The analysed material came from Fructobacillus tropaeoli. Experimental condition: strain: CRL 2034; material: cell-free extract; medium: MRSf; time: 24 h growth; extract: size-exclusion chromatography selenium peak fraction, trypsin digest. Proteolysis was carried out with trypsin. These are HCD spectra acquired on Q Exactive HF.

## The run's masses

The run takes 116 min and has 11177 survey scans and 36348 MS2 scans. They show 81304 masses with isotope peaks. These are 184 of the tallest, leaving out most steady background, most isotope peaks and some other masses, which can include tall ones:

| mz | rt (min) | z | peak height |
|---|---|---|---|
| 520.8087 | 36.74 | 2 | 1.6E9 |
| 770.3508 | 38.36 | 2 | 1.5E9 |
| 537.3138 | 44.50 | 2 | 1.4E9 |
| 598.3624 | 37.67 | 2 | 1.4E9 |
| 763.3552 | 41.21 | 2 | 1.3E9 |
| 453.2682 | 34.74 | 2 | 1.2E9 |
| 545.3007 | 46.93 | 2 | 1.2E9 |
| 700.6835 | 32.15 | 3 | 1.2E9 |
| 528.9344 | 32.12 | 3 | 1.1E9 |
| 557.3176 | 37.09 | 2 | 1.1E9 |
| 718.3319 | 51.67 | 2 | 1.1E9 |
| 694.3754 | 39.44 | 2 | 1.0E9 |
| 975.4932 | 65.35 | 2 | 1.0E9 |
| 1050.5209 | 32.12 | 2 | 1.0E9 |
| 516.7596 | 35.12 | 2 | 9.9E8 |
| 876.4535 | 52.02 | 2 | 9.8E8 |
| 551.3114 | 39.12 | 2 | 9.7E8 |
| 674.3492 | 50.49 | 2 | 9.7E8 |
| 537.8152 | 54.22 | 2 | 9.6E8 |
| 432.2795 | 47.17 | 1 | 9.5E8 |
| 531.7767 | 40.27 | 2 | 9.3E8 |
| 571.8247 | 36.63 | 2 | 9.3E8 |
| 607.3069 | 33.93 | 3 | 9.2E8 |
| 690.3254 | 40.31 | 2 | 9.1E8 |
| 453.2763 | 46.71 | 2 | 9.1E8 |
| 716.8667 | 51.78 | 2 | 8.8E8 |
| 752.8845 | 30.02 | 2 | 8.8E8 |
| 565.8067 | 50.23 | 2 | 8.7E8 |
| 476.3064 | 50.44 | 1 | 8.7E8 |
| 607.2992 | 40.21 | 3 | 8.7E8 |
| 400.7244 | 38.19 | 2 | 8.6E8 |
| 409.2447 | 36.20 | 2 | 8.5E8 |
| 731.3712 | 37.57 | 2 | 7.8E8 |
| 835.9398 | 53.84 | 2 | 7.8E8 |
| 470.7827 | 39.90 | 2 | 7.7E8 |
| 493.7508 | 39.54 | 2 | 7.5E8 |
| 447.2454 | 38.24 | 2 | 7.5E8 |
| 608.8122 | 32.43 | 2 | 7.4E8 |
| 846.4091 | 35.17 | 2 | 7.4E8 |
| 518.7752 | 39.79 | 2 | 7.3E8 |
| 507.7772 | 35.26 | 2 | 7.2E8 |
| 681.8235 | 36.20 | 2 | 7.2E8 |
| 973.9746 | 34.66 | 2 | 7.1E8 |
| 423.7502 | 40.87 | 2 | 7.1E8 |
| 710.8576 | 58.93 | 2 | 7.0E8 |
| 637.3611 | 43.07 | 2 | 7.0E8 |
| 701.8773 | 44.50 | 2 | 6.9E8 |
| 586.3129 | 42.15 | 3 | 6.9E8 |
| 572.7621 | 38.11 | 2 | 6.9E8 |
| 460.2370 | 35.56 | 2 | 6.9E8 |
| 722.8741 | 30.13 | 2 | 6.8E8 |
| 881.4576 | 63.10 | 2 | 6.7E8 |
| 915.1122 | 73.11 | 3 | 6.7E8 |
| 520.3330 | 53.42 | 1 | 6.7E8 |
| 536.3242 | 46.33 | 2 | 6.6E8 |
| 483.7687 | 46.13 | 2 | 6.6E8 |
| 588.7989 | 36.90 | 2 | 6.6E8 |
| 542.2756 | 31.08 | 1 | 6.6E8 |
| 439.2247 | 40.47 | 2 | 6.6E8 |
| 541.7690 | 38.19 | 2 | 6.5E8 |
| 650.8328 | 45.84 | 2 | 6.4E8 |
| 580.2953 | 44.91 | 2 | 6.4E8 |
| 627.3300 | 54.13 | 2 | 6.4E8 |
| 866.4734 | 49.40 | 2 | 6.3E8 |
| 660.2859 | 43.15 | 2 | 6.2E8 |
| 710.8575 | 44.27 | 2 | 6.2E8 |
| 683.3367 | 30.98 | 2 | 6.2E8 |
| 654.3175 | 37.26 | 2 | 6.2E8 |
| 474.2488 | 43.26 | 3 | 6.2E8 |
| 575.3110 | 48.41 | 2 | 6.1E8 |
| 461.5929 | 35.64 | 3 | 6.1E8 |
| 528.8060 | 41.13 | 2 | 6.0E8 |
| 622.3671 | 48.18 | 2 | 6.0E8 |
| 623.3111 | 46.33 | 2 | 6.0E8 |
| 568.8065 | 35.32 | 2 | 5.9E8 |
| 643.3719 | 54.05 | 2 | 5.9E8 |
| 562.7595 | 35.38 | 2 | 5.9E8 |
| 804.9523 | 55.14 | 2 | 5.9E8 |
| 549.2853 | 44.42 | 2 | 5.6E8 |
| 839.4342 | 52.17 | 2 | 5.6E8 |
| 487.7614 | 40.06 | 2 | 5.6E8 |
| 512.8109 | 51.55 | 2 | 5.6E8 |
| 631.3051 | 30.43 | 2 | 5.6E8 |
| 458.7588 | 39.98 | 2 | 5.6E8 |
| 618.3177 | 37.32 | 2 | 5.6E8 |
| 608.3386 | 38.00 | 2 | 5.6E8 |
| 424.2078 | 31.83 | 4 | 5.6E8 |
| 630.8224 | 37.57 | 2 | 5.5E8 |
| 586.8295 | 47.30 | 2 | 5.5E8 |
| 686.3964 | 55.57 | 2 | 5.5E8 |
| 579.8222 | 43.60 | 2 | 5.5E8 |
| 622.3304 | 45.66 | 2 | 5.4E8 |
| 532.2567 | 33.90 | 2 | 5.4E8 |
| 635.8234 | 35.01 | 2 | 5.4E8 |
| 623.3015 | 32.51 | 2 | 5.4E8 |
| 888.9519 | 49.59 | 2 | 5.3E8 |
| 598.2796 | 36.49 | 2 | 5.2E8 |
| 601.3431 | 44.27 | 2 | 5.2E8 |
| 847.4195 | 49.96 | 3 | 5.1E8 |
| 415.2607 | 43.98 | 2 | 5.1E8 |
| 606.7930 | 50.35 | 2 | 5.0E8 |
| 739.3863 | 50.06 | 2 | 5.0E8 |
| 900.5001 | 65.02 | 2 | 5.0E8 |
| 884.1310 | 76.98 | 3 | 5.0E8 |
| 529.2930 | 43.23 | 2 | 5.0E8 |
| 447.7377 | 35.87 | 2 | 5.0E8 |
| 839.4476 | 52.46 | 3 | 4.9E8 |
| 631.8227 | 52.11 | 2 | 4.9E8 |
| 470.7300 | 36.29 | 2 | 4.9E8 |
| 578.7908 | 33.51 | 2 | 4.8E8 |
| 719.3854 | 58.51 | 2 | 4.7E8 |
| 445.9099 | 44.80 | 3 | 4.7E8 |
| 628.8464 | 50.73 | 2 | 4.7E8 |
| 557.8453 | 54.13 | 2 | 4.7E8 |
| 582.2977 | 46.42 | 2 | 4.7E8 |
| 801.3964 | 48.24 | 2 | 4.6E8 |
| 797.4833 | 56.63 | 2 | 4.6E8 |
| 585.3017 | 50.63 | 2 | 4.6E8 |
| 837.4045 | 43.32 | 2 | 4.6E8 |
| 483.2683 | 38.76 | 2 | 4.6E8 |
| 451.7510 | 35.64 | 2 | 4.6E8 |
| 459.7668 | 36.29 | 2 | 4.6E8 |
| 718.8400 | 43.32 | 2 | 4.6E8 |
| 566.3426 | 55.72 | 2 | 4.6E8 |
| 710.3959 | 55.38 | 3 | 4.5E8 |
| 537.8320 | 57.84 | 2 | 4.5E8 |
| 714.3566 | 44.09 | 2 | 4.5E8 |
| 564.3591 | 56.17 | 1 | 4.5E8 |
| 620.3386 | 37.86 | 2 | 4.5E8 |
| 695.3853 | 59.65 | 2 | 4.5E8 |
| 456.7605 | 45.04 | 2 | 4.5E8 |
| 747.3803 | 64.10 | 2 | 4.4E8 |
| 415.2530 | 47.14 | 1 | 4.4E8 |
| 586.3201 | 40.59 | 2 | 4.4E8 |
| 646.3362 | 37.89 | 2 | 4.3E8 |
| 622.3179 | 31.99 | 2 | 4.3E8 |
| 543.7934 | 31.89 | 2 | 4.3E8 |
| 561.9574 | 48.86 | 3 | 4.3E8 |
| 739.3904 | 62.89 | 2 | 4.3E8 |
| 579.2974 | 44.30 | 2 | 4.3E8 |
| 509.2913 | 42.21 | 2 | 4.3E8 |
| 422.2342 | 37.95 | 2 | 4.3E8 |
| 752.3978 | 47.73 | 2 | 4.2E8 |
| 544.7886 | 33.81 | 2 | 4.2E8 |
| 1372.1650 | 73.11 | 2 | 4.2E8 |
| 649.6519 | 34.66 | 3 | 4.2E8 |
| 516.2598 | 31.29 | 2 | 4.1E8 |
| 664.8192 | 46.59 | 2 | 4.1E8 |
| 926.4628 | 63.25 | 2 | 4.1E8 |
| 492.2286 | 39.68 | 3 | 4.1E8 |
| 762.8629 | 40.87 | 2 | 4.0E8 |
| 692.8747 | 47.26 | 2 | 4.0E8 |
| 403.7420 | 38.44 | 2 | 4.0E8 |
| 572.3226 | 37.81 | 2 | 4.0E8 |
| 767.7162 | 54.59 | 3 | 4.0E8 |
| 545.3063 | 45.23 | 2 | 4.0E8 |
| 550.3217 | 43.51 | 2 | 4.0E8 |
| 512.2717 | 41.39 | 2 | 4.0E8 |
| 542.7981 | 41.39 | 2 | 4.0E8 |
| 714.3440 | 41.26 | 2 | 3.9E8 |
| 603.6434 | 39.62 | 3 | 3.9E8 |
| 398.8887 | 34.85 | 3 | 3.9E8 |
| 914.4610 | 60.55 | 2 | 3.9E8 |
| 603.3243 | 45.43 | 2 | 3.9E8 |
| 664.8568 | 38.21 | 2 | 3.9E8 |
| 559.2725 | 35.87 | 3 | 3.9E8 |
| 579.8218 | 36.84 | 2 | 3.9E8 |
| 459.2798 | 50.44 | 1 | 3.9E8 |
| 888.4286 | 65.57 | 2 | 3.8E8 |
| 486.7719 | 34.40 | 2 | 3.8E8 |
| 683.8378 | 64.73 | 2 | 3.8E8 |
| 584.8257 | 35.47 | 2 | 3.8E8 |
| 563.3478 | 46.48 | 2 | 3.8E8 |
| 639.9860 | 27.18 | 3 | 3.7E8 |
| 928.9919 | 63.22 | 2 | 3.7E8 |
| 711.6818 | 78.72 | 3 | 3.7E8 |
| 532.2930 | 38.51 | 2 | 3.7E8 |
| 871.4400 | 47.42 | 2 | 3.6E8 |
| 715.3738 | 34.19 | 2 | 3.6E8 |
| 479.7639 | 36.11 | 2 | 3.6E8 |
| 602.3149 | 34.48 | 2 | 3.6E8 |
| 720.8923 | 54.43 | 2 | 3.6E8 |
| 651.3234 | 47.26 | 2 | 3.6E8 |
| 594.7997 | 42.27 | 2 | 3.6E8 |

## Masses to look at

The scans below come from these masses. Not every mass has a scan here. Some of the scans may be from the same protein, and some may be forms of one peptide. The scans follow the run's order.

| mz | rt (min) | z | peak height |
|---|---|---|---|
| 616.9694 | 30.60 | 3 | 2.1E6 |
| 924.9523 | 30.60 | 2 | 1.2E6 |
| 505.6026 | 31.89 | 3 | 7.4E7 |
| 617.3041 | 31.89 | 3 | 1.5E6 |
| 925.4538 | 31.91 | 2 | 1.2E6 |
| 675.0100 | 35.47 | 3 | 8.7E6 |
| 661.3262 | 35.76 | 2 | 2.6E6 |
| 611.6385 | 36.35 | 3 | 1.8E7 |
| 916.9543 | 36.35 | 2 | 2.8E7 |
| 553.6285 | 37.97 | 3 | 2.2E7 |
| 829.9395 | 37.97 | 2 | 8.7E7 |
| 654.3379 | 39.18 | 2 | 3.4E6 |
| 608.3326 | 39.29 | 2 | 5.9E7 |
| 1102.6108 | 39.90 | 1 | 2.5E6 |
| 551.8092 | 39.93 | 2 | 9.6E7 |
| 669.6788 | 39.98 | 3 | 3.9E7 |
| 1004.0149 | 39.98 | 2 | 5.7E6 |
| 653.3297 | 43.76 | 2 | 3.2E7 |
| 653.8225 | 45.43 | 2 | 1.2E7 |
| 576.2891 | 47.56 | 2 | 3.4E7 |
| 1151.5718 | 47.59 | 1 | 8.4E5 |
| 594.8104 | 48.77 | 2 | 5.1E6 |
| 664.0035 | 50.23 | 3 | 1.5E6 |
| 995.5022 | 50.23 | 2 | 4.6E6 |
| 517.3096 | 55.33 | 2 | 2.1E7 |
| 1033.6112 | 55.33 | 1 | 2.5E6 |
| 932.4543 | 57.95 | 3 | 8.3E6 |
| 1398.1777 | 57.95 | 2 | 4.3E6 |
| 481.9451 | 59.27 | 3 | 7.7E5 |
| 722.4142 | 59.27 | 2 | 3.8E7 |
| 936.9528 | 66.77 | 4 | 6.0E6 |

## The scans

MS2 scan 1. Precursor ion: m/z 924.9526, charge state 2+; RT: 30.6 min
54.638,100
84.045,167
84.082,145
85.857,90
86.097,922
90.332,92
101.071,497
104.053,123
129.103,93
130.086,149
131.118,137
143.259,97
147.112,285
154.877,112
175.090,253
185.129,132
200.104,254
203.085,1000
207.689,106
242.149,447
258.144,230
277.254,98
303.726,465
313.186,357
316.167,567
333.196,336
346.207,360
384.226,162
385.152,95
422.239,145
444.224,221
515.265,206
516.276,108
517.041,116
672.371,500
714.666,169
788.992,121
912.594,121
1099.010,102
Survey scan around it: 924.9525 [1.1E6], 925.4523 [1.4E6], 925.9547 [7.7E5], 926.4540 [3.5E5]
Peak labels: Q-NH3 immonium at 84.045 | K-NH3 immonium at 84.082 | L/I immonium at 86.097 | Q immonium at 101.071 | M immonium at 104.053 | y1-H2O at 129.103 | y1-NH3 at 130.086 | y1 at 147.112 | a2 at 175.090 | internal AL at 185.129 | internal QA at 200.104 | b2 at 203.085 | internal LQ at 242.149 | y2-NH3 at 258.144 | internal ALQ at 313.186 | b3 at 316.167 | y3 at 346.207 | internal ALQA at 384.226 | b4 at 444.224 | b5 at 515.265 | y6 at 672.371
Suggested sequence: MALQAQTTGQM[+15.9949]PTQAQK (very likely)

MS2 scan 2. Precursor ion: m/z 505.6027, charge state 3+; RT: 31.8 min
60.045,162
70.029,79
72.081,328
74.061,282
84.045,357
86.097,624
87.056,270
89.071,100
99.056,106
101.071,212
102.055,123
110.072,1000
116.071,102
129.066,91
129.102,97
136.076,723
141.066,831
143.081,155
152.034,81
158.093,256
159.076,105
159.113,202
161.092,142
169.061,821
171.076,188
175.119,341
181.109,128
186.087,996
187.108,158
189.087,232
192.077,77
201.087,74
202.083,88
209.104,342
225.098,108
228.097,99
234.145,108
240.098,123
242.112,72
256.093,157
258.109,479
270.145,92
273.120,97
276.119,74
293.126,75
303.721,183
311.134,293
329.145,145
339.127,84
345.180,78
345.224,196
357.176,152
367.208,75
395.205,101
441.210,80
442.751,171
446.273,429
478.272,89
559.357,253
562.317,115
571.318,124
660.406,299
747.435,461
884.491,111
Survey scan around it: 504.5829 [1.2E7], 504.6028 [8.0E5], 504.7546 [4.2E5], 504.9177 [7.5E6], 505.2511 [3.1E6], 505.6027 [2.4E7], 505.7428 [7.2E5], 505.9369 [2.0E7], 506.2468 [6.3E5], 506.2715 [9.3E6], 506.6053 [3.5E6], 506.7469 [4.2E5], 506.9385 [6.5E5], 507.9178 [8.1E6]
Peak labels: S immonium at 60.045 | V immonium at 72.081 | T immonium at 74.061 | L/I immonium at 86.097 | N immonium at 87.056 | H immonium at 110.072 | internal TG-H2O at 141.066 | a2 at 158.093 | internal TG at 159.076 | internal SV-CO at 159.113 | internal ST-CO at 161.092 | b2-NH3 at 169.061 | internal ST-H2O at 171.076 | y1 at 175.119 | internal AH-CO at 181.109 | b2 at 186.087 | internal SV at 187.108 | internal ST at 189.087 | internal NS at 202.083 | internal AH at 209.104 | internal HS at 225.098 | b3-NH3 at 256.093 | internal STS-H2O at 258.109 | b3 at 273.120 | internal STS at 276.119 | y3 at 345.224 | internal SVAH at 395.205 | y8 2+ at 442.751 | y4 at 446.273 | y9 2+ at 478.272 | y5 at 559.357 | y11-H2O 2+ at 562.317 | y11 2+ at 571.318 | y6 at 660.406 | y7 at 747.435 | y8 at 884.491
Suggested sequence: ANSTSVAHSTITGIR (near certain)

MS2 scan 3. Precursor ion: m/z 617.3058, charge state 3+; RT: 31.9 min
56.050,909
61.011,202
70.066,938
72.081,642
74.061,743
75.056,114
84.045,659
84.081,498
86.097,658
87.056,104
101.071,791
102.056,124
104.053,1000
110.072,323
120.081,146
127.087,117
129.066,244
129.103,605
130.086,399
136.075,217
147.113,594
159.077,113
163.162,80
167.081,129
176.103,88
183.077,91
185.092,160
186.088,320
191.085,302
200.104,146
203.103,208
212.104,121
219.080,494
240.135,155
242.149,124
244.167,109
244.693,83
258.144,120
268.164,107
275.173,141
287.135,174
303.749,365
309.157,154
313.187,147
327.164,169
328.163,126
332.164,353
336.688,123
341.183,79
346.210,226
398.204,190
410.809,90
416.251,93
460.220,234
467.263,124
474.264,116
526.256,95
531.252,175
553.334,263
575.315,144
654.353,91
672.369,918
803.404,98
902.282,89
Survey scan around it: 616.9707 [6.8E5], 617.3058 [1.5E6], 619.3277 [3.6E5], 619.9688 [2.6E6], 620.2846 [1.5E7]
Peak labels: P immonium at 70.066 | y1 2+ at 74.061 | Q-NH3 immonium at 84.045 | K-NH3 immonium at 84.081 | L/I immonium at 86.097 | Q immonium at 101.071 | M immonium at 104.053 | y1-H2O at 129.103 | y1-NH3 at 130.086 | y1 at 147.113 | internal TG at 159.077 | internal TT-H2O at 185.092 | internal GQ at 186.088 | a2 at 191.085 | internal QA at 200.104 | internal TT at 203.103 | b2 at 219.080 | internal LQ at 242.149 | y2-NH3 at 258.144 | b3-CH4SO at 268.164 | y2 at 275.173 | internal TGQ at 287.135 | internal PTQ-H2O at 309.157 | internal ALQ at 313.187 | internal PTQ at 327.164 | internal QAQ at 328.163 | b3 at 332.164 | y6 2+ at 336.688 | y3 at 346.210 | internal PTQA at 398.204 | b4 at 460.220 | b5-CH4SO at 467.263 | y4 at 474.264 | b5 at 531.252 | y5 at 575.315 | y6-H2O at 654.353 | y6 at 672.369 | y7 at 803.404
Suggested sequence: M[+15.9949]ALQAQTTGQMPTQAQK selected as M+1 (near certain)

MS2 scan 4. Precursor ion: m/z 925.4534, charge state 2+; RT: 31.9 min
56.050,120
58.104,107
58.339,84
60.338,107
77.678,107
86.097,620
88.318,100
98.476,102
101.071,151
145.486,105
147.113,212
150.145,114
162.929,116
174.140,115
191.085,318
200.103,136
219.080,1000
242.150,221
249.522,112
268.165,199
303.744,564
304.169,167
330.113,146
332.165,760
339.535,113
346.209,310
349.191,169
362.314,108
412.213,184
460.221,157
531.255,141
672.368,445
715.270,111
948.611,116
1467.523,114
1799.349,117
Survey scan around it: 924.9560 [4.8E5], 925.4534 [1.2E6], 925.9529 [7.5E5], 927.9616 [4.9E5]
Peak labels: L/I immonium at 86.097 | Q immonium at 101.071 | y1 at 147.113 | a2 at 191.085 | internal QA at 200.103 | b2 at 219.080 | internal LQ at 242.150 | b3-CH4SO at 268.165 | a3 at 304.169 | b3 at 332.165 | y3 at 346.209 | b4 at 460.221 | b5 at 531.255 | y6 at 672.368
Suggested sequence: M[+15.9949]ALQAQTTGQMPTQAQK selected as M+1 (very likely)

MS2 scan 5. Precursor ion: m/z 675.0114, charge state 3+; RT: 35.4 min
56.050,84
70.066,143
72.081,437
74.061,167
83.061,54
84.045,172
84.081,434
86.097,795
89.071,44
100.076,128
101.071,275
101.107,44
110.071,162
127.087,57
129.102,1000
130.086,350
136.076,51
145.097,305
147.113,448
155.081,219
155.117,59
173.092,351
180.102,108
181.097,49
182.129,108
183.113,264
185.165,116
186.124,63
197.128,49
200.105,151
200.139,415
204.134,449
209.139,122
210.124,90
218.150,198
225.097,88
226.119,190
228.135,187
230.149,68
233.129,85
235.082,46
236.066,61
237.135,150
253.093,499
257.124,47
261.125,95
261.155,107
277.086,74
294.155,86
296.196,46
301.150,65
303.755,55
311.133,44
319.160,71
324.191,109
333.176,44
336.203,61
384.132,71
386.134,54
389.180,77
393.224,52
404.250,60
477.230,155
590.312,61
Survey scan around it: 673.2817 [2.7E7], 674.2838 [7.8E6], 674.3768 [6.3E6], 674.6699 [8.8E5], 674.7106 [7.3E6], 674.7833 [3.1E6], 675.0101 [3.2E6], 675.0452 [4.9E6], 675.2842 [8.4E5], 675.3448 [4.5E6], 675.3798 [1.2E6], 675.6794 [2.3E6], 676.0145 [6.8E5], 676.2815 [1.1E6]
Peak labels: P immonium at 70.066 | V immonium at 72.081 | y1 2+ at 74.061 | E-H2O immonium at 84.045 | K-NH3 immonium at 84.081 | L/I immonium at 86.097 | a1 at 101.071 | K immonium at 101.107 | y1-H2O at 129.102 | y1-NH3 at 130.086 | Y immonium at 136.076 | y1 at 147.113 | y2-H2O at 186.124 | a2 at 200.139 | y2 at 204.134 | b2-H2O at 210.124 | b2 at 228.135 | y3-H2O at 301.150 | y3 at 319.160 | b3-NH3 at 324.191 | internal PYQ at 389.180 | y5 at 477.230 | y6 at 590.312
Suggested sequence: QVIM[+15.9949]EQATKPYQISADGK (very likely)

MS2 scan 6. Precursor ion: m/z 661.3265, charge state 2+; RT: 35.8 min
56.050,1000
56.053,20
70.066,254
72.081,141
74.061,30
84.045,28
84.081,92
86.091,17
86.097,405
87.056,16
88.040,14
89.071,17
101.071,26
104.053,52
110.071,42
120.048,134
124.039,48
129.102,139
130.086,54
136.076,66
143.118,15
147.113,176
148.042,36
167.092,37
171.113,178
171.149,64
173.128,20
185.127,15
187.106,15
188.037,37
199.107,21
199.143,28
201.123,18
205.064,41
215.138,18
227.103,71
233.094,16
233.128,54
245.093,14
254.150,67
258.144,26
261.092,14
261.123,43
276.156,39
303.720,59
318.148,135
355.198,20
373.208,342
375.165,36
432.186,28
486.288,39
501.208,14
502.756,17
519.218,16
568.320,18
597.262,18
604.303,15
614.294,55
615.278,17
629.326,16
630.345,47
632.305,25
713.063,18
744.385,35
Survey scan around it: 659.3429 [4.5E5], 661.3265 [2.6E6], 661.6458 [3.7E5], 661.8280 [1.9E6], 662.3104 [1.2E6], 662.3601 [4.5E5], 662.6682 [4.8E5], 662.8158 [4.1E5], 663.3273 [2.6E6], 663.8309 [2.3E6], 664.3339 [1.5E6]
Peak labels: P immonium at 70.066 | E-H2O immonium at 84.045 | K-NH3 immonium at 84.081 | L/I immonium at 86.097 | N immonium at 87.056 | M immonium at 104.053 | y1-H2O at 129.102 | y1-NH3 at 130.086 | Y immonium at 136.076 | a2 at 143.118 | y1 at 147.113 | b2 at 171.113 | internal SL-CO at 173.128 | internal PE-CO at 199.107 | internal SL at 201.123 | internal GM[+15.9949] at 205.064 | internal PE at 227.103 | internal PY-CO at 233.128 | internal M[+15.9949]P at 245.093 | b3-CH4SO at 254.150 | y2-H2O at 258.144 | internal PY at 261.123 | y2 at 276.156 | b3 at 318.148 | y3-H2O at 355.198 | y3 at 373.208 | internal PYN at 375.165 | internal PYNG at 432.186 | y4 at 486.288 | y9 2+ at 502.756 | internal PYNGS at 519.218 | precursor-CH4SO 2+ at 629.326 | y6 at 630.345 | internal PYNGSL at 632.305 | y7 at 744.385
Suggested sequence: LGM[+15.9949]PYNGSLPEK (near certain)

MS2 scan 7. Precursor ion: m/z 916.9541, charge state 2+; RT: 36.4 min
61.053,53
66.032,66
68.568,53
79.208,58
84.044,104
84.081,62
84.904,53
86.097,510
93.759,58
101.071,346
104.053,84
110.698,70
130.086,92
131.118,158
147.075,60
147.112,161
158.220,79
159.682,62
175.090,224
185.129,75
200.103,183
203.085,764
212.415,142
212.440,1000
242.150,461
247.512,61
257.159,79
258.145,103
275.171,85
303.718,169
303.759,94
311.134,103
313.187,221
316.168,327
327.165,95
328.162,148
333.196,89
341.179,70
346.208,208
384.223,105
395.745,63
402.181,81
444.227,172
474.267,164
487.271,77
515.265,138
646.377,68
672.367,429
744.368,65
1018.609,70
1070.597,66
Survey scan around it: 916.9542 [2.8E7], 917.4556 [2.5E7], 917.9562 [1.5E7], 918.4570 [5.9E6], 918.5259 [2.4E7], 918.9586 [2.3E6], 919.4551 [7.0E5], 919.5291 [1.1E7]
Against scan 1, the neutral mass is about 16.00 Da lighter. The peaks in common include scan 1's b2, b3, b4, b5, y1, y3 and y6.
Peak labels: Q-NH3 immonium at 84.044 | K-NH3 immonium at 84.081 | L/I immonium at 86.097 | Q immonium at 101.071 | M immonium at 104.053 | y1-NH3 at 130.086 | y1 at 147.112 | a2 at 175.090 | internal AL at 185.129 | internal QA at 200.103 | b2 at 203.085 | internal LQ at 242.150 | y2-H2O at 257.159 | y2-NH3 at 258.145 | y2 at 275.171 | internal ALQ at 313.187 | b3 at 316.168 | internal PTQ at 327.165 | internal QAQ at 328.162 | y3 at 346.208 | internal ALQA at 384.223 | b4 at 444.227 | y4 at 474.267 | a5 at 487.271 | b5 at 515.265 | y6 at 672.367 | b7 at 744.368
Suggested sequence: MALQAQTTGQMPTQAQK (near certain)

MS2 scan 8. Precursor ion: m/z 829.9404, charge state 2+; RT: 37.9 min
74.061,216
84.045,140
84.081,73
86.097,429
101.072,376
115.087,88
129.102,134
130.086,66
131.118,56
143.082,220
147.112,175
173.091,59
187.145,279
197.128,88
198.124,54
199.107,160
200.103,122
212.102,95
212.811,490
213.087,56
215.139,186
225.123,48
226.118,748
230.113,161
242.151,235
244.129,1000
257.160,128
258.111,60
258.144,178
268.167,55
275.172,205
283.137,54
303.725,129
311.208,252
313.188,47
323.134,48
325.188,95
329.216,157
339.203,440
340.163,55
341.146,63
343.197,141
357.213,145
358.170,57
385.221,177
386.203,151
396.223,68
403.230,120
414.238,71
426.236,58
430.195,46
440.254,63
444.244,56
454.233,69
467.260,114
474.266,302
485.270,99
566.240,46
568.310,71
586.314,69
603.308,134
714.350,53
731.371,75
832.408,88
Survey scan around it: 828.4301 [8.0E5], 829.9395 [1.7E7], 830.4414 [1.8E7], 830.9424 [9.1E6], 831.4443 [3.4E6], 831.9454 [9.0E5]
Peak labels: T immonium at 74.061 | E-H2O immonium at 84.045 | K-NH3 immonium at 84.081 | L/I immonium at 86.097 | Q immonium at 101.072 | a2 at 115.087 | y1-H2O at 129.102 | y1-NH3 at 130.086 | b2 at 143.082 | y1 at 147.112 | internal AT at 173.091 | internal TL-CO at 187.145 | internal TL-H2O at 197.128 | internal AQ at 200.103 | internal QT-H2O at 212.102 | internal TL at 215.139 | b3-H2O at 226.118 | internal QT at 230.113 | internal LQ at 242.151 | b3 at 244.129 | y2-H2O at 257.160 | y2-NH3 at 258.144 | y2 at 275.172 | internal TLQ-H2O at 325.188 | a4 at 329.216 | b4-H2O at 339.203 | internal QTQ-H2O at 340.163 | internal TLQ at 343.197 | b4 at 357.213 | internal QTQ at 358.170 | y3-H2O at 385.221 | y3-NH3 at 386.203 | y3 at 403.230 | internal TQEA at 430.195 | internal TLQT at 444.244 | b5-H2O at 467.260 | y4 at 474.266 | b5 at 485.270 | b6-H2O at 568.310 | b6 at 586.314 | y5 at 603.308 | y6-NH3 at 714.350 | y6 at 731.371 | y7 at 832.408
Suggested sequence: AATLQTQLTQEAQQK (near certain)

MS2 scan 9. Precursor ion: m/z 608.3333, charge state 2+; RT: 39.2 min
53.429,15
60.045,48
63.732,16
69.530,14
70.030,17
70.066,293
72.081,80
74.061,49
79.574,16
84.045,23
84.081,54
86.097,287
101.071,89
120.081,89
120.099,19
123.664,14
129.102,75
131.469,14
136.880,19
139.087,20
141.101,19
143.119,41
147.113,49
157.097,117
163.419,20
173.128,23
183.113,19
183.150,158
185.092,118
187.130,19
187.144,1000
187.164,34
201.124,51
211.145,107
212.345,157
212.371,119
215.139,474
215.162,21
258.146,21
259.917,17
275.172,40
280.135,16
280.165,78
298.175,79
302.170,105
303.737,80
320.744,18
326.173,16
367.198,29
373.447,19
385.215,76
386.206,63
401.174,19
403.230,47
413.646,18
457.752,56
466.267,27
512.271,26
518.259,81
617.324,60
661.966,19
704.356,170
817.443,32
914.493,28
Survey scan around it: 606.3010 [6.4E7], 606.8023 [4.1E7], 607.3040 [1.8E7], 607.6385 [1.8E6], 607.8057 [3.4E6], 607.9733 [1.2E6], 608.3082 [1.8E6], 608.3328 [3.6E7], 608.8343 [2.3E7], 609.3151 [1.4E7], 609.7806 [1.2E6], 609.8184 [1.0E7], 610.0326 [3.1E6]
Peak labels: S immonium at 60.045 | P immonium at 70.066 | V immonium at 72.081 | a1 at 74.061 | Q-NH3 immonium at 84.045 | K-NH3 immonium at 84.081 | L/I immonium at 86.097 | Q immonium at 101.071 | y1-H2O at 129.102 | y1 at 147.113 | internal SP-CO at 157.097 | internal LS-CO at 173.128 | internal LS-H2O at 183.113 | internal PL-CO at 183.150 | internal SP at 185.092 | a2 at 187.144 | internal LS at 201.124 | internal PL at 211.145 | b2 at 215.139 | y2-NH3 at 258.146 | y2 at 275.172 | internal LSP-H2O at 280.165 | internal LSP at 298.175 | b3 at 302.170 | y3-NH3 at 386.206 | y3 at 403.230 | y8 2+ at 457.752 | internal PLSVD at 512.271 | y4 at 518.259 | y5 at 617.324 | y6 at 704.356 | y7 at 817.443 | y8 at 914.493
Suggested sequence: TLSPLSVDQQK (near certain)

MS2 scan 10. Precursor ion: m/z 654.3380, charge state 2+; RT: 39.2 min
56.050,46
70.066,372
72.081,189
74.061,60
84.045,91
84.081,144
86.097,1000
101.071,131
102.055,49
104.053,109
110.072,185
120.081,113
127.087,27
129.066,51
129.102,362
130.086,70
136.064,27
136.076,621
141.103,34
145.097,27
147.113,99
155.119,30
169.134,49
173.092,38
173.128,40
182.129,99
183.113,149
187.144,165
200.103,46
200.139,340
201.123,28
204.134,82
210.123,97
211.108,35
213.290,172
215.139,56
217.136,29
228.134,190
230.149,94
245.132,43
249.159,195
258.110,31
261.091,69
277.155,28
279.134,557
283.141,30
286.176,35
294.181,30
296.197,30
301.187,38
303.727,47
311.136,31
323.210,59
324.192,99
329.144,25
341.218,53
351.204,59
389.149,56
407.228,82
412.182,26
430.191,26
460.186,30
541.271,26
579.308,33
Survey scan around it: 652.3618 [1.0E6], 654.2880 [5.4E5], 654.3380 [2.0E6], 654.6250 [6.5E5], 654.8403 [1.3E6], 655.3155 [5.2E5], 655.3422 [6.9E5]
Peak labels: P immonium at 70.066 | V immonium at 72.081 | T immonium at 74.061 | E-H2O immonium at 84.045 | K-NH3 immonium at 84.081 | L/I immonium at 86.097 | a1 at 101.071 | E immonium at 102.055 | M immonium at 104.053 | Y immonium at 136.076 | internal AT-CO at 145.097 | internal AT at 173.092 | internal QA at 200.103 | a2 at 200.139 | b2-H2O at 210.123 | b2-NH3 at 211.108 | internal IM-CO at 217.136 | b2 at 228.134 | internal TK at 230.149 | internal IM at 245.132 | internal EQ at 258.110 | internal ME at 261.091 | y2 at 279.134 | internal ATK at 301.187 | internal EQA-H2O at 311.136 | b3-H2O at 323.210 | b3-NH3 at 324.192 | internal EQA at 329.144 | b3 at 341.218 | internal MEQ at 389.149 | y3 at 407.228 | internal EQAT at 430.191 | internal MEQA at 460.186 | y5 at 579.308
Suggested sequence: QVIMEQATKPY (very likely)

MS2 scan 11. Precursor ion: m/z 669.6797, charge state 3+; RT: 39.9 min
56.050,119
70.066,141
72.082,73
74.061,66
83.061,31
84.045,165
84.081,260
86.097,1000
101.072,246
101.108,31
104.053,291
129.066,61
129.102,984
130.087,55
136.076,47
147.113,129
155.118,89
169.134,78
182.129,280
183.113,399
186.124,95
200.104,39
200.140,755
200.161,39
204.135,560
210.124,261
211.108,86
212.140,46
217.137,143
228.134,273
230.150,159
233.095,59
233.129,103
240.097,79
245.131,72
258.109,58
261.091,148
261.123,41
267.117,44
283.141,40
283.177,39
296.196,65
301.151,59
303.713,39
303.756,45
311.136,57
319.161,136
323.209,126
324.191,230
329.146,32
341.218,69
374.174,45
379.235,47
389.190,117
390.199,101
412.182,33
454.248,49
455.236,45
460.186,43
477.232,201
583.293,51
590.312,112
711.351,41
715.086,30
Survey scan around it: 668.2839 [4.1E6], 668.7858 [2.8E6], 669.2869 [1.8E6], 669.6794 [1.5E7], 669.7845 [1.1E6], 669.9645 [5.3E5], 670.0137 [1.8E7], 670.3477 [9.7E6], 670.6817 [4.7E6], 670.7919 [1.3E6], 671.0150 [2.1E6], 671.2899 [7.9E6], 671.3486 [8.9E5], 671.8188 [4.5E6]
Compared with scan 5, the neutral mass is about 16.00 Da lighter. The peaks in common include scan 5's b2, y1, y1 2+, y2, y3, y5 and y6.
Peak labels: P immonium at 70.066 | V immonium at 72.082 | y1 2+ at 74.061 | E-H2O immonium at 84.045 | K-NH3 immonium at 84.081 | L/I immonium at 86.097 | a1 at 101.072 | K immonium at 101.108 | M immonium at 104.053 | y1-H2O at 129.102 | y1-NH3 at 130.087 | Y immonium at 136.076 | y1 at 147.113 | y2-H2O at 186.124 | internal QA at 200.104 | a2 at 200.140 | y2 at 204.135 | b2-H2O at 210.124 | b2-NH3 at 211.108 | internal TK-H2O at 212.140 | internal IM-CO at 217.137 | b2 at 228.134 | internal TK at 230.150 | internal ME-CO at 233.095 | internal PY-CO at 233.129 | internal EQ-H2O at 240.097 | internal IM at 245.131 | internal EQ at 258.109 | internal ME at 261.091 | internal PY at 261.123 | y3-H2O at 301.151 | internal EQA-H2O at 311.136 | y3 at 319.161 | b3-H2O at 323.209 | b3-NH3 at 324.191 | internal EQA at 329.146 | b3 at 341.218 | internal IME at 374.174 | y4 at 390.199 | b4-H2O at 454.248 | b4-NH3 at 455.236 | internal MEQA at 460.186 | y5 at 477.232 | b5-H2O at 583.293 | y6 at 590.312 | b6-H2O at 711.351
Suggested sequence: QVIMEQATKPYQISADGK (very likely)

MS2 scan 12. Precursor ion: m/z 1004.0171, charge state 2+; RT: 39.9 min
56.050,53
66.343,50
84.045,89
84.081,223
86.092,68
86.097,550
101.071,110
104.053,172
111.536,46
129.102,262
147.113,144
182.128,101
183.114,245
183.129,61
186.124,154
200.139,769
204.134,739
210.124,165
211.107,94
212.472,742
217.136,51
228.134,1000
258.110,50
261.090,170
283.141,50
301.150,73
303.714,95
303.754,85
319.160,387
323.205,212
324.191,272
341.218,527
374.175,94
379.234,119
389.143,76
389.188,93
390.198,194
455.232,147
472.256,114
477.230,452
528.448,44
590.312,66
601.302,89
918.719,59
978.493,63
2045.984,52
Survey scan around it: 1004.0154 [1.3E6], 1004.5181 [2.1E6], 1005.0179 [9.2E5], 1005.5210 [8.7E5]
The same neutral mass as scan 11, in a different charge state and at about the same time. The peaks in common include that scan's b2, b3, y1, y2, y3, y4, y5 and y6.
Peak labels: E-H2O immonium at 84.045 | K-NH3 immonium at 84.081 | L/I immonium at 86.097 | a1 at 101.071 | M immonium at 104.053 | y1-H2O at 129.102 | y1 at 147.113 | y2-H2O at 186.124 | a2 at 200.139 | y2 at 204.134 | b2-H2O at 210.124 | b2-NH3 at 211.107 | b2 at 228.134 | internal EQ at 258.110 | internal ME at 261.090 | y3-H2O at 301.150 | y3 at 319.160 | b3-H2O at 323.205 | b3-NH3 at 324.191 | b3 at 341.218 | internal IME at 374.175 | y4 at 390.198 | b4-NH3 at 455.232 | b4 at 472.256 | y5 at 477.230 | y6 at 590.312 | b5 at 601.302 | y9 at 978.493
Suggested sequence: QVIMEQATKPYQISADGK (near certain)

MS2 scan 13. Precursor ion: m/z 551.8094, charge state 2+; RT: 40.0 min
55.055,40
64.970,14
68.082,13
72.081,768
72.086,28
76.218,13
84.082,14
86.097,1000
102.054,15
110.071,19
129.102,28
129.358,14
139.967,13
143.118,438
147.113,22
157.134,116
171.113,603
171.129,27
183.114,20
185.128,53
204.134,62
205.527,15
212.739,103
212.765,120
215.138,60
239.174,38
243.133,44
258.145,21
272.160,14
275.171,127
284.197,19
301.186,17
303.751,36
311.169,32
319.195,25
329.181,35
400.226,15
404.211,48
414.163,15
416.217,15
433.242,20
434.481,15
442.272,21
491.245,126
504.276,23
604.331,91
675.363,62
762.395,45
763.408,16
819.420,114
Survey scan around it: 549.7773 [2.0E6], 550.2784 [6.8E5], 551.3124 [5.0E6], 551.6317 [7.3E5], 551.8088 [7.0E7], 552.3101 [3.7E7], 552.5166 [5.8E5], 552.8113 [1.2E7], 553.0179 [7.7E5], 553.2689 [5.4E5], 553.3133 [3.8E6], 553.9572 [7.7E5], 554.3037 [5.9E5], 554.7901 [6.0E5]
Peak labels: V immonium at 72.081 | K-NH3 immonium at 84.082 | L/I immonium at 86.097 | E immonium at 102.054 | y1-H2O at 129.102 | a2 at 143.118 | y1 at 147.113 | internal AL-CO at 157.134 | b2 at 171.113 | internal AL at 185.128 | y2 at 204.134 | y3-NH3 at 258.145 | internal SAL at 272.160 | y3 at 275.171 | b3 at 284.197 | y7-H2O 2+ at 329.181 | y4 at 404.211 | y5 at 491.245 | y6 at 604.331 | y7 at 675.363 | y8 at 762.395 | y9 at 819.420
Suggested sequence: VALGSALSEAGK (near certain)

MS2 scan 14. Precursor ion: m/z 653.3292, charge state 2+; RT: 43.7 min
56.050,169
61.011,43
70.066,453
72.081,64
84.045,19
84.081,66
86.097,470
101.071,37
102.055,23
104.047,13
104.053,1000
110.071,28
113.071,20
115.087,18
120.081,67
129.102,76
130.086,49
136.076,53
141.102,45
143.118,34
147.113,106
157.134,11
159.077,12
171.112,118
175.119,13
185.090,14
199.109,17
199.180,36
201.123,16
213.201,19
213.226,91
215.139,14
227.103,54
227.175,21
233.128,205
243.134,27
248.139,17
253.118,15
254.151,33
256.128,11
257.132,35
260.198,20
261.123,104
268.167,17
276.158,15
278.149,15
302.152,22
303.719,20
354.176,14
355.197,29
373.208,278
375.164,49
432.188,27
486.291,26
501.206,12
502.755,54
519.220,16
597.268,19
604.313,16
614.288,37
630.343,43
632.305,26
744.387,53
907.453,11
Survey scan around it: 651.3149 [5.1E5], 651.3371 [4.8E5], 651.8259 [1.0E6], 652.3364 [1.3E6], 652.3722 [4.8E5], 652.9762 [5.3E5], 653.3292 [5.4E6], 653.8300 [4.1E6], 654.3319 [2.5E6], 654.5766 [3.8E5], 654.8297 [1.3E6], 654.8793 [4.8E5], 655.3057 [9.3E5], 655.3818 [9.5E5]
Relative to scan 6, this peptide measures about 15.99 Da lighter. The peaks in common include scan 6's b2, y1, y2, y3, y4, y6, y7 and y9 2+. Shifted by that mass: that scan's b3 to 302.152.
Peak labels: P immonium at 70.066 | E-H2O immonium at 84.045 | K-NH3 immonium at 84.081 | L/I immonium at 86.097 | E immonium at 102.055 | M immonium at 104.053 | y1-H2O at 129.102 | y1-NH3 at 130.086 | Y immonium at 136.076 | a2 at 143.118 | y1 at 147.113 | b2 at 171.112 | internal PE-CO at 199.109 | internal SL at 201.123 | internal PE at 227.103 | internal PY-CO at 233.128 | internal PY at 261.123 | y2 at 276.158 | b3 at 302.152 | y3-H2O at 355.197 | y3 at 373.208 | internal PYN at 375.164 | internal PYNG at 432.188 | y4 at 486.291 | y9 2+ at 502.755 | internal PYNGS at 519.220 | y6 at 630.343 | internal PYNGSL at 632.305 | y7 at 744.387 | y8 at 907.453
Suggested sequence: LGMPYNGSLPEK (near certain)

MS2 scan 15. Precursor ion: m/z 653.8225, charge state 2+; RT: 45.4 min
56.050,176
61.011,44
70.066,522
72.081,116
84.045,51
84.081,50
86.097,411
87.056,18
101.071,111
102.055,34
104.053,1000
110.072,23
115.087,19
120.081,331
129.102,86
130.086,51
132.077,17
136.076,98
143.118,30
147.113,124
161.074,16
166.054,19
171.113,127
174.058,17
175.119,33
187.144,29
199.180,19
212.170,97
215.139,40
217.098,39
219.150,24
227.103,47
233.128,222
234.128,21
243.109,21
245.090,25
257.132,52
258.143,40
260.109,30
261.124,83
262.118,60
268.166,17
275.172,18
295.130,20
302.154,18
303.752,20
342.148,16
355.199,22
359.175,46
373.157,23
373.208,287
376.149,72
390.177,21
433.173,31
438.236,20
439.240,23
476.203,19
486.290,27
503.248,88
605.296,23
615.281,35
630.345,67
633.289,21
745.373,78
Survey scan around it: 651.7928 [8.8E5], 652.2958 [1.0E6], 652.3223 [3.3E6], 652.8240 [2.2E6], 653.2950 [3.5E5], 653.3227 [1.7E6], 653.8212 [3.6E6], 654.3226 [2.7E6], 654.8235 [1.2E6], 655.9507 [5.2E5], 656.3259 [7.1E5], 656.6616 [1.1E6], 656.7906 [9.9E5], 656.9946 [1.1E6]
Compared with scan 14, the neutral mass is about 0.99 Da heavier. The peaks in common include scan 14's b2, b3, y1, y3, y4 and y6. Moved by the same mass, divided by the ion's charge: that scan's y7 to 745.373, y9 2+ to 503.248.
Peak labels: P immonium at 70.066 | E-H2O immonium at 84.045 | K-NH3 immonium at 84.081 | L/I immonium at 86.097 | E immonium at 102.055 | M immonium at 104.053 | y1-H2O at 129.102 | y1-NH3 at 130.086 | Y immonium at 136.076 | a2 at 143.118 | y1 at 147.113 | b2 at 171.113 | internal PE at 227.103 | internal PY-CO at 233.128 | y2-H2O at 258.143 | internal PY at 261.124 | b3 at 302.154 | y3-H2O at 355.199 | y3 at 373.208 | internal PYN[+0.9840] at 376.149 | internal PYN[+0.9840]G at 433.173 | y4 at 486.290 | y9 2+ at 503.248 | y6 at 630.345 | internal PYN[+0.9840]GSL at 633.289 | y7 at 745.373
Suggested sequence: LGMPYN[+0.9840]GSLPEK (near certain)

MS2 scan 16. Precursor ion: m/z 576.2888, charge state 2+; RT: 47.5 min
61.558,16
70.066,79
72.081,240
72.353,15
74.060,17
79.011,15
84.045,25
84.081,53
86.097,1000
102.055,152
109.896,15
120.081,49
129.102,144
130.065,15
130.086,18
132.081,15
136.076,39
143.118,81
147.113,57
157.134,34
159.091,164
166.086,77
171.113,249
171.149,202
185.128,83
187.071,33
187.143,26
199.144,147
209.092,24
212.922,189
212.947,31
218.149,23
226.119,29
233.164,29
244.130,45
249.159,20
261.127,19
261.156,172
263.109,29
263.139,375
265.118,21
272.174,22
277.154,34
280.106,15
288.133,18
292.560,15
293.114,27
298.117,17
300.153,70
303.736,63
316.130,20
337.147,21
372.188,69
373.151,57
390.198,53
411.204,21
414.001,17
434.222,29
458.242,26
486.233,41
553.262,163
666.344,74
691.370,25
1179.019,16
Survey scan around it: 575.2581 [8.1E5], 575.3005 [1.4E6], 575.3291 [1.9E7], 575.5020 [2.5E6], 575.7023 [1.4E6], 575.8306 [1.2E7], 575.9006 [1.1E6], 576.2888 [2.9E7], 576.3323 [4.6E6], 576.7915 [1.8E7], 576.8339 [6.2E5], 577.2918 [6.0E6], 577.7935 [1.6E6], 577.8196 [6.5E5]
Peak labels: E-H2O immonium at 84.045 | K-NH3 immonium at 84.081 | L/I immonium at 86.097 | E immonium at 102.055 | y1-H2O at 129.102 | y1-NH3 at 130.086 | Y immonium at 136.076 | a2 at 143.118 | y1 at 147.113 | W immonium at 159.091 | b2 at 171.113 | internal GE at 187.071 | y2-NH3 at 244.130 | internal IY-CO at 249.159 | y2 at 261.156 | internal YE-CO at 265.118 | internal IY at 277.154 | internal EW-CO at 288.133 | internal YE at 293.114 | internal EW-H2O at 298.117 | b3 at 300.153 | internal EW at 316.130 | y3-H2O at 372.188 | internal GEW at 373.151 | y3 at 390.198 | a4 at 458.242 | b4 at 486.233 | y4 at 553.262 | y5 at 666.344
Suggested sequence: LGEWIYENK (near certain)

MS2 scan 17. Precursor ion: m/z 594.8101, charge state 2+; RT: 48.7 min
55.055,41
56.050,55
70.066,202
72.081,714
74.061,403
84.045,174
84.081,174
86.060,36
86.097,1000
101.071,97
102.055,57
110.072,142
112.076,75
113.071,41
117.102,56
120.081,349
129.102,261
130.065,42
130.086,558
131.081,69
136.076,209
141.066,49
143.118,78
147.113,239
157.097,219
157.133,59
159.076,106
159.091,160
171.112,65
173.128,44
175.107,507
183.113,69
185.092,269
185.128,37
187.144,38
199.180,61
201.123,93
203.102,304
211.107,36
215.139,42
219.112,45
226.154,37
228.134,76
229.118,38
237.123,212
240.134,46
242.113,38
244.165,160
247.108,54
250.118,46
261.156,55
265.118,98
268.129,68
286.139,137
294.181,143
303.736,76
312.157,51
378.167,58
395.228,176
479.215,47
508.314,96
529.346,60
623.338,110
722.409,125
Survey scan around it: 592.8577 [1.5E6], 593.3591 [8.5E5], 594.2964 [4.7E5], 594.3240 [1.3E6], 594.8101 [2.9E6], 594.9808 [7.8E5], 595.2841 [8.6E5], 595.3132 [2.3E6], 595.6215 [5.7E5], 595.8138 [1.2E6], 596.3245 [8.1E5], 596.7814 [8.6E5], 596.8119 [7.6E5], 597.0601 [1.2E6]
Peak labels: V immonium at 72.081 | a1 at 74.061 | K-NH3 immonium at 84.081 | L/I immonium at 86.097 | F immonium at 120.081 | y1-H2O at 129.102 | y1-NH3 at 130.086 | Y immonium at 136.076 | y1 at 147.113 | a2 at 175.107 | b2-H2O at 185.092 | internal IT-CO at 187.144 | internal DI-CO at 201.123 | b2 at 203.102 | internal IT at 215.139 | internal DI at 229.118 | internal TY-CO at 237.123 | internal TY-H2O at 247.108 | internal TY at 265.118 | b3-H2O at 286.139 | y2 at 294.181 | internal YVD at 378.167 | y3 at 395.228 | internal TYVD at 479.215 | y4 at 508.314 | y5 at 623.338 | y6 at 722.409
Suggested sequence: TTTYVDITFK (near certain)

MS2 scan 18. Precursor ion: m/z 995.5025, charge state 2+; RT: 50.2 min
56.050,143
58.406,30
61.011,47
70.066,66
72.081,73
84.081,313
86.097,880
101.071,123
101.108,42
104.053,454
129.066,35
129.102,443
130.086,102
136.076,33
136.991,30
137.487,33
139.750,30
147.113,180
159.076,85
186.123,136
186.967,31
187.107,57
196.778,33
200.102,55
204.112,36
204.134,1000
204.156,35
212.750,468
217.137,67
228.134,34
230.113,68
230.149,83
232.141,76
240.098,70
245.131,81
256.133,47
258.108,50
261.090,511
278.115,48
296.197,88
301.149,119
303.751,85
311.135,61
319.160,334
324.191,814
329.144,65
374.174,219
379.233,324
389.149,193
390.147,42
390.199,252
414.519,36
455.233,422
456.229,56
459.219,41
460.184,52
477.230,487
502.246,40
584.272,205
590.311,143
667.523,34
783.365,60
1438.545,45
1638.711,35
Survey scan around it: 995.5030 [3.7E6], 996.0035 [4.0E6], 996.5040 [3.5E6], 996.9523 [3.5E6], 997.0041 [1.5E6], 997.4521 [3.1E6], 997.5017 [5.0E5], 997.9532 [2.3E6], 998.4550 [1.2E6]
Relative to scan 11, the neutral mass is about 17.03 Da lighter. Recurring here: scan 11's y1, y2, y3, y4, y5 and y6. Moved by the same mass: that scan's b3 to 324.191.
Peak labels: P immonium at 70.066 | V immonium at 72.081 | K-NH3 immonium at 84.081 | L/I immonium at 86.097 | Q immonium at 101.071 | K immonium at 101.108 | M immonium at 104.053 | y1-H2O at 129.102 | y1-NH3 at 130.086 | Y immonium at 136.076 | y1 at 147.113 | internal SA at 159.076 | y2-H2O at 186.123 | y2-NH3 at 187.107 | internal QA at 200.102 | y2 at 204.134 | internal IM-CO at 217.137 | internal EQ-CO at 230.113 | internal TK at 230.149 | internal EQ-H2O at 240.098 | internal IM at 245.131 | internal EQ at 258.108 | internal ME at 261.090 | a3 at 296.197 | y3-H2O at 301.149 | internal EQA-H2O at 311.135 | y3 at 319.160 | b3 at 324.191 | internal EQA at 329.144 | internal IME at 374.174 | internal MEQ at 389.149 | y4 at 390.199 | b4 at 455.233 | y5-H2O at 459.219 | internal MEQA at 460.184 | y5 at 477.230 | b5 at 584.272 | y6 at 590.311 | b7 at 783.365
Suggested sequence: [-17.0265]-QVIMEQATKPYQISADGK (near certain)

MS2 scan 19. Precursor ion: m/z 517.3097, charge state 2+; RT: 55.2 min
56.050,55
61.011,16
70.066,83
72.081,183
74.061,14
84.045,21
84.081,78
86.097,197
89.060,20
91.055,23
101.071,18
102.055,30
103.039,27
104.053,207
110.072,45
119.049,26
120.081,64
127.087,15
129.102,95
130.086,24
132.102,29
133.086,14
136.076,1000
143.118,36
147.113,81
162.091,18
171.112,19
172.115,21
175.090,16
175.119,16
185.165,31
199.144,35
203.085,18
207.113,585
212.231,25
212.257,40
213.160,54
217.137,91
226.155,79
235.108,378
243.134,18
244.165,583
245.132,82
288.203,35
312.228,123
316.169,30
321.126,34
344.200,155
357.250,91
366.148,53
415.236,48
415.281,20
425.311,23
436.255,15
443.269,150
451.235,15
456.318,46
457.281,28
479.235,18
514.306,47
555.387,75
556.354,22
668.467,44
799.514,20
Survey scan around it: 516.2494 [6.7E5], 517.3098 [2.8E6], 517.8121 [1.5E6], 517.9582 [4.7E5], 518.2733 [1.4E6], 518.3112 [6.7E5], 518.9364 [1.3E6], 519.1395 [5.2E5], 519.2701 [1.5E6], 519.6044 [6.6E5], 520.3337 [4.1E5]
Peak labels: P immonium at 70.066 | V immonium at 72.081 | K-NH3 immonium at 84.081 | L/I immonium at 86.097 | M immonium at 104.053 | y1-H2O at 129.102 | y1-NH3 at 130.086 | Y immonium at 136.076 | y1 at 147.113 | internal AM-CO at 175.090 | internal LV-CO at 185.165 | internal VV at 199.144 | internal AM at 203.085 | a2 at 207.113 | internal LV at 213.160 | internal ML-CO at 217.137 | y2-H2O at 226.155 | b2 at 235.108 | y2 at 244.165 | internal ML at 245.132 | internal LVV at 312.228 | internal AML at 316.169 | internal MLV at 344.200 | y3 at 357.250 | b3 at 366.148 | internal AMLV at 415.236 | internal LVVI at 425.311 | internal MLVV at 443.269 | a4 at 451.235 | y4 at 456.318 | b4 at 479.235 | y5 at 555.387 | y6 at 668.467 | y7 at 799.514
Suggested sequence: YAMLVVIPK (near certain)

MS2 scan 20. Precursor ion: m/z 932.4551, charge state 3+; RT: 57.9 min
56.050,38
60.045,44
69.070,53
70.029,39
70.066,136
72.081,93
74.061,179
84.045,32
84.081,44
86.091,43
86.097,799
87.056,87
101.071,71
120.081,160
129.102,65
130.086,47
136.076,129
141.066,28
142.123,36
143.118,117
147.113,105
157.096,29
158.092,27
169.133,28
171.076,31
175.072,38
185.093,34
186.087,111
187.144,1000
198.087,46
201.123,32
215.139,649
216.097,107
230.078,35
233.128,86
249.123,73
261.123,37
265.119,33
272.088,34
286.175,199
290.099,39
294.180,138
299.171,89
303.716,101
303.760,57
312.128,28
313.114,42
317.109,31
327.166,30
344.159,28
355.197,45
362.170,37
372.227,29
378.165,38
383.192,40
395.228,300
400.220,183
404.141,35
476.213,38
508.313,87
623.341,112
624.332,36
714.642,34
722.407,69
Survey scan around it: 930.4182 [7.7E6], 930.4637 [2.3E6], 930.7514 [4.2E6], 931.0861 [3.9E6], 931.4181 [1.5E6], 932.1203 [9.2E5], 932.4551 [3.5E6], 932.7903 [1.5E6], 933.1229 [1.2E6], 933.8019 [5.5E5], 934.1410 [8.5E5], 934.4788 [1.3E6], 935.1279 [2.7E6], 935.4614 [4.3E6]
Peak labels: S immonium at 60.045 | P immonium at 70.066 | V immonium at 72.081 | y1 2+ at 74.061 | K-NH3 immonium at 84.081 | L/I immonium at 86.097 | N immonium at 87.056 | F immonium at 120.081 | y1-H2O at 129.102 | y1-NH3 at 130.086 | Y immonium at 136.076 | y1 at 147.113 | internal AN-CO at 158.092 | internal SS at 175.072 | internal AN at 186.087 | a2 at 187.144 | internal TN-H2O at 198.087 | internal IS at 201.123 | b2 at 215.139 | internal TN at 216.097 | internal DN at 230.078 | internal PY-CO at 233.128 | internal TF at 249.123 | internal PY at 261.123 | internal YT at 265.119 | internal SSD-H2O at 272.088 | b3 at 286.175 | internal SSD at 290.099 | y2 at 294.180 | internal IAN at 299.171 | internal SDN at 317.109 | internal PYT-H2O at 344.159 | internal PYT at 362.170 | internal YVD at 378.165 | b4-NH3 at 383.192 | y3 at 395.228 | b4 at 400.220 | internal SSDN at 404.141 | internal NPYT at 476.213 | y4 at 508.313 | y5 at 623.341 | y6 at 722.407
Suggested sequence: TIANPYTNNTISSDNTTTYVDITFK selected as M+1 (very likely)

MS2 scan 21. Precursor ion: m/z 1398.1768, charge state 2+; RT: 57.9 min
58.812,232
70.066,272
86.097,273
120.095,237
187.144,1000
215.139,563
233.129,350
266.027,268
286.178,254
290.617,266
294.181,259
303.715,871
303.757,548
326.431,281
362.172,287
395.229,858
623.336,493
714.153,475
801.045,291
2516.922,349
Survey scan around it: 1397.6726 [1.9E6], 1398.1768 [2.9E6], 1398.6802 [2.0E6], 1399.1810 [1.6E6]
Peak labels: P immonium at 70.066 | L/I immonium at 86.097 | a2 at 187.144 | b2 at 215.139 | b3 at 286.178 | y2 at 294.181 | internal PYT at 362.172 | y3 at 395.229 | y5 at 623.336
Suggested sequence: TIANPYTNNTISSDNTTTYVDITFK selected as M+1 (toss-up)

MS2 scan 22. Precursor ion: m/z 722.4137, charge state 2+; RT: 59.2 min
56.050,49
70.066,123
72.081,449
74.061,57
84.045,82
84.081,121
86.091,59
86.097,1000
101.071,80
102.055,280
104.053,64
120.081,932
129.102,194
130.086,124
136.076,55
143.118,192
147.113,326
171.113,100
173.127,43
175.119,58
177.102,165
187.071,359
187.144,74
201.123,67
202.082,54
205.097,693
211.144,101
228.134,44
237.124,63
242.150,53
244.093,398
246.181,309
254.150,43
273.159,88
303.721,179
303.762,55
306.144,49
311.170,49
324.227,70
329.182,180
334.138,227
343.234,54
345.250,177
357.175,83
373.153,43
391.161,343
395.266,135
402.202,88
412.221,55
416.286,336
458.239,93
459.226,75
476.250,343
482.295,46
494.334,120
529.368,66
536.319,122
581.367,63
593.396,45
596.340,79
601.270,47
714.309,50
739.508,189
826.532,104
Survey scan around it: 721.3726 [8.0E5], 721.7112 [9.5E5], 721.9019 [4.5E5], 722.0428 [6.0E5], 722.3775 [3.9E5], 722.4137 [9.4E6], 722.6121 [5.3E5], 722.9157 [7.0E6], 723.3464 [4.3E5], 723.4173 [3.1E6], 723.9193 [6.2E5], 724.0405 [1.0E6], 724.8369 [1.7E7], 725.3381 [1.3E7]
Peak labels: P immonium at 70.066 | V immonium at 72.081 | E-H2O immonium at 84.045 | K-NH3 immonium at 84.081 | L/I immonium at 86.097 | E immonium at 102.055 | F immonium at 120.081 | y1-H2O at 129.102 | y1-NH3 at 130.086 | internal GI-CO at 143.118 | y1 at 147.113 | internal GI at 171.113 | a2 at 177.102 | internal GE at 187.071 | internal NS at 202.082 | b2 at 205.097 | internal PL at 211.144 | internal IN at 228.134 | internal GEG at 244.093 | y2 at 246.181 | a3 at 306.144 | internal PLI at 324.227 | b3 at 334.138 | y3 at 345.250 | internal GEGI at 357.175 | b4-H2O at 373.153 | b4 at 391.161 | internal PLIA at 395.266 | internal INSP at 412.221 | y4 at 416.286 | internal PLIAV at 494.334 | y5 at 529.368 | y7 at 739.508 | y8 at 826.532
Suggested sequence: FGEGINSPLIAVVK (near certain)

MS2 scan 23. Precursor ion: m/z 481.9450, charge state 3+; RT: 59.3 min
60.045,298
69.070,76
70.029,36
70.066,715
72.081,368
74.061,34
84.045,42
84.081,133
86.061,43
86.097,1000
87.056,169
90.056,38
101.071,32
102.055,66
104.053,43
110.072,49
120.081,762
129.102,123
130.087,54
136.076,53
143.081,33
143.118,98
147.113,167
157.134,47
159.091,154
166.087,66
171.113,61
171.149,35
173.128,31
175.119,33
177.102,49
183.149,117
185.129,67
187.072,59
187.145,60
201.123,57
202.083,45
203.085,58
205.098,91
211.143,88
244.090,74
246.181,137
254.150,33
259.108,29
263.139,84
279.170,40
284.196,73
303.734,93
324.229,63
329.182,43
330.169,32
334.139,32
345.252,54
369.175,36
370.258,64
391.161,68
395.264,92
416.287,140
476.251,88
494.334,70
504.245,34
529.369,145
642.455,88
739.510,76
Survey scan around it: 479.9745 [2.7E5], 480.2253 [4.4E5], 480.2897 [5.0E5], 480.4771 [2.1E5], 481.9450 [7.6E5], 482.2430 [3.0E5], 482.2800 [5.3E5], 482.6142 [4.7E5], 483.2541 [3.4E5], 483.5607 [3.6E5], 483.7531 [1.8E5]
Same neutral mass as scan 22, in a different charge state and at about the same time. Recurring here: that scan's b3, b4, y1, y2, y3, y4, y5 and y7.
Peak labels: S immonium at 60.045 | P immonium at 70.066 | V immonium at 72.081 | y1 2+ at 74.061 | E-H2O immonium at 84.045 | K-NH3 immonium at 84.081 | L/I immonium at 86.097 | N immonium at 87.056 | E immonium at 102.055 | F immonium at 120.081 | y1-H2O at 129.102 | y1-NH3 at 130.087 | internal GI-CO at 143.118 | y1 at 147.113 | internal IA-CO at 157.134 | internal GI at 171.113 | y3 2+ at 173.128 | a2 at 177.102 | internal PL-CO at 183.149 | internal IA at 185.129 | internal GE at 187.072 | internal NS at 202.083 | b2 at 205.098 | internal PL at 211.143 | y2 at 246.181 | internal IAV at 284.196 | internal PLI at 324.229 | b3 at 334.139 | y3 at 345.252 | y7 2+ at 370.258 | b4 at 391.161 | internal PLIA at 395.264 | y4 at 416.287 | a5 at 476.251 | internal PLIAV at 494.334 | b5 at 504.245 | y5 at 529.369 | y6 at 642.455 | y7 at 739.510
Suggested sequence: FGEGINSPLIAVVK (near certain)

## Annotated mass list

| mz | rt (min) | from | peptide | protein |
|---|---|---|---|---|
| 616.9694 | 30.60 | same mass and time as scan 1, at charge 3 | MALQAQTTGQM[+15.9949]PTQAQK | MMPL/SSD domain (A0ABM9MXN6) |
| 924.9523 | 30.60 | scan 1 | MALQAQTTGQM[+15.9949]PTQAQK | MMPL/SSD domain (A0ABM9MXN6) |
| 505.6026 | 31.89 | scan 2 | ANSTSVAHSTITGIR | MMPL/SSD domain (A0ABM9MXN6) |
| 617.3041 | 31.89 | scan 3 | M[+15.9949]ALQAQTTGQMPTQAQK selected as M+1 | MMPL/SSD domain (A0ABM9MXN6) |
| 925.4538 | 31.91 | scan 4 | M[+15.9949]ALQAQTTGQMPTQAQK selected as M+1 | MMPL/SSD domain (A0ABM9MXN6) |
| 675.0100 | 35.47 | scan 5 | QVIM[+15.9949]EQATKPYQISADGK | MMPL/SSD domain (A0ABM9MXN6) |
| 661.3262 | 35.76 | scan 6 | LGM[+15.9949]PYNGSLPEK | MMPL/SSD domain (A0ABM9MXN6) |
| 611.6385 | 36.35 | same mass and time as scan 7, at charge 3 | MALQAQTTGQMPTQAQK | MMPL/SSD domain (A0ABM9MXN6) |
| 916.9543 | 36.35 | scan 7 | MALQAQTTGQMPTQAQK | MMPL/SSD domain (A0ABM9MXN6) |
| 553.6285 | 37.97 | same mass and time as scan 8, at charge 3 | AATLQTQLTQEAQQK | MMPL/SSD domain (A0ABM9MXN6) |
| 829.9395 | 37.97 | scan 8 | AATLQTQLTQEAQQK | MMPL/SSD domain (A0ABM9MXN6) |
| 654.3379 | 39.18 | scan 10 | QVIMEQATKPY | MMPL/SSD domain (A0ABM9MXN6) |
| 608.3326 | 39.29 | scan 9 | TLSPLSVDQQK | MMPL/SSD domain (A0ABM9MXN6) |
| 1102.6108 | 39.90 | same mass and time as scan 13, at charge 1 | VALGSALSEAGK | MMPL/SSD domain (A0ABM9MXN6) |
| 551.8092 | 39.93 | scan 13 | VALGSALSEAGK | MMPL/SSD domain (A0ABM9MXN6) |
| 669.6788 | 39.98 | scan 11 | QVIMEQATKPYQISADGK | MMPL/SSD domain (A0ABM9MXN6) |
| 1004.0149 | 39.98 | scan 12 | QVIMEQATKPYQISADGK | MMPL/SSD domain (A0ABM9MXN6) |
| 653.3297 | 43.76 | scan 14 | LGMPYNGSLPEK | MMPL/SSD domain (A0ABM9MXN6) |
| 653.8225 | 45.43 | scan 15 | LGMPYN[+0.9840]GSLPEK | MMPL/SSD domain (A0ABM9MXN6) |
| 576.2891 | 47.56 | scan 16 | LGEWIYENK | MMPL/SSD domain (A0ABM9MXN6) |
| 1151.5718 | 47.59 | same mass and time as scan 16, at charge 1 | LGEWIYENK | MMPL/SSD domain (A0ABM9MXN6) |
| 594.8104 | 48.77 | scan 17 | TTTYVDITFK | MMPL/SSD domain (A0ABM9MXN6) |
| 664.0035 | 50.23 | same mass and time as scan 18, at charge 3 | [-17.0265]-QVIMEQATKPYQISADGK | MMPL/SSD domain (A0ABM9MXN6) |
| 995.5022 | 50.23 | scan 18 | [-17.0265]-QVIMEQATKPYQISADGK | MMPL/SSD domain (A0ABM9MXN6) |
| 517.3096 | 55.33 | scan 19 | YAMLVVIPK | MMPL/SSD domain (A0ABM9MXN6) |
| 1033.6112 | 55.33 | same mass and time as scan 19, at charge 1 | YAMLVVIPK | MMPL/SSD domain (A0ABM9MXN6) |
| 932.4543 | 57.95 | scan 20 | TIANPYTNNTISSDNTTTYVDITFK selected as M+1 | MMPL/SSD domain (A0ABM9MXN6) |
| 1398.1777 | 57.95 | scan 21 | TIANPYTNNTISSDNTTTYVDITFK selected as M+1 (uncertain) | MMPL/SSD domain (A0ABM9MXN6), if the peptide is right |
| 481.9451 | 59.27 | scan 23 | FGEGINSPLIAVVK | MMPL/SSD domain (A0ABM9MXN6) |
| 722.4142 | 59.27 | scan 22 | FGEGINSPLIAVVK | MMPL/SSD domain (A0ABM9MXN6) |
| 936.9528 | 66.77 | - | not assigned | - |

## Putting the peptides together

- Scans 1, 2, 3, 4, 5, 6, 7, 8, 9, 10, 11, 12, 13, 14, 15, 16, 17, 18, 19, 20, 22 and 23: 13 peptides of MMPL/SSD domain (R53137_KAKDMLNK_01120, A0ABM9MXN6). These scans cover residues 5-13, 105-144, 264-275, 380-391, 405-418, 447-489 and 498-524 of its 755 residues. Scan 21 may belong here too.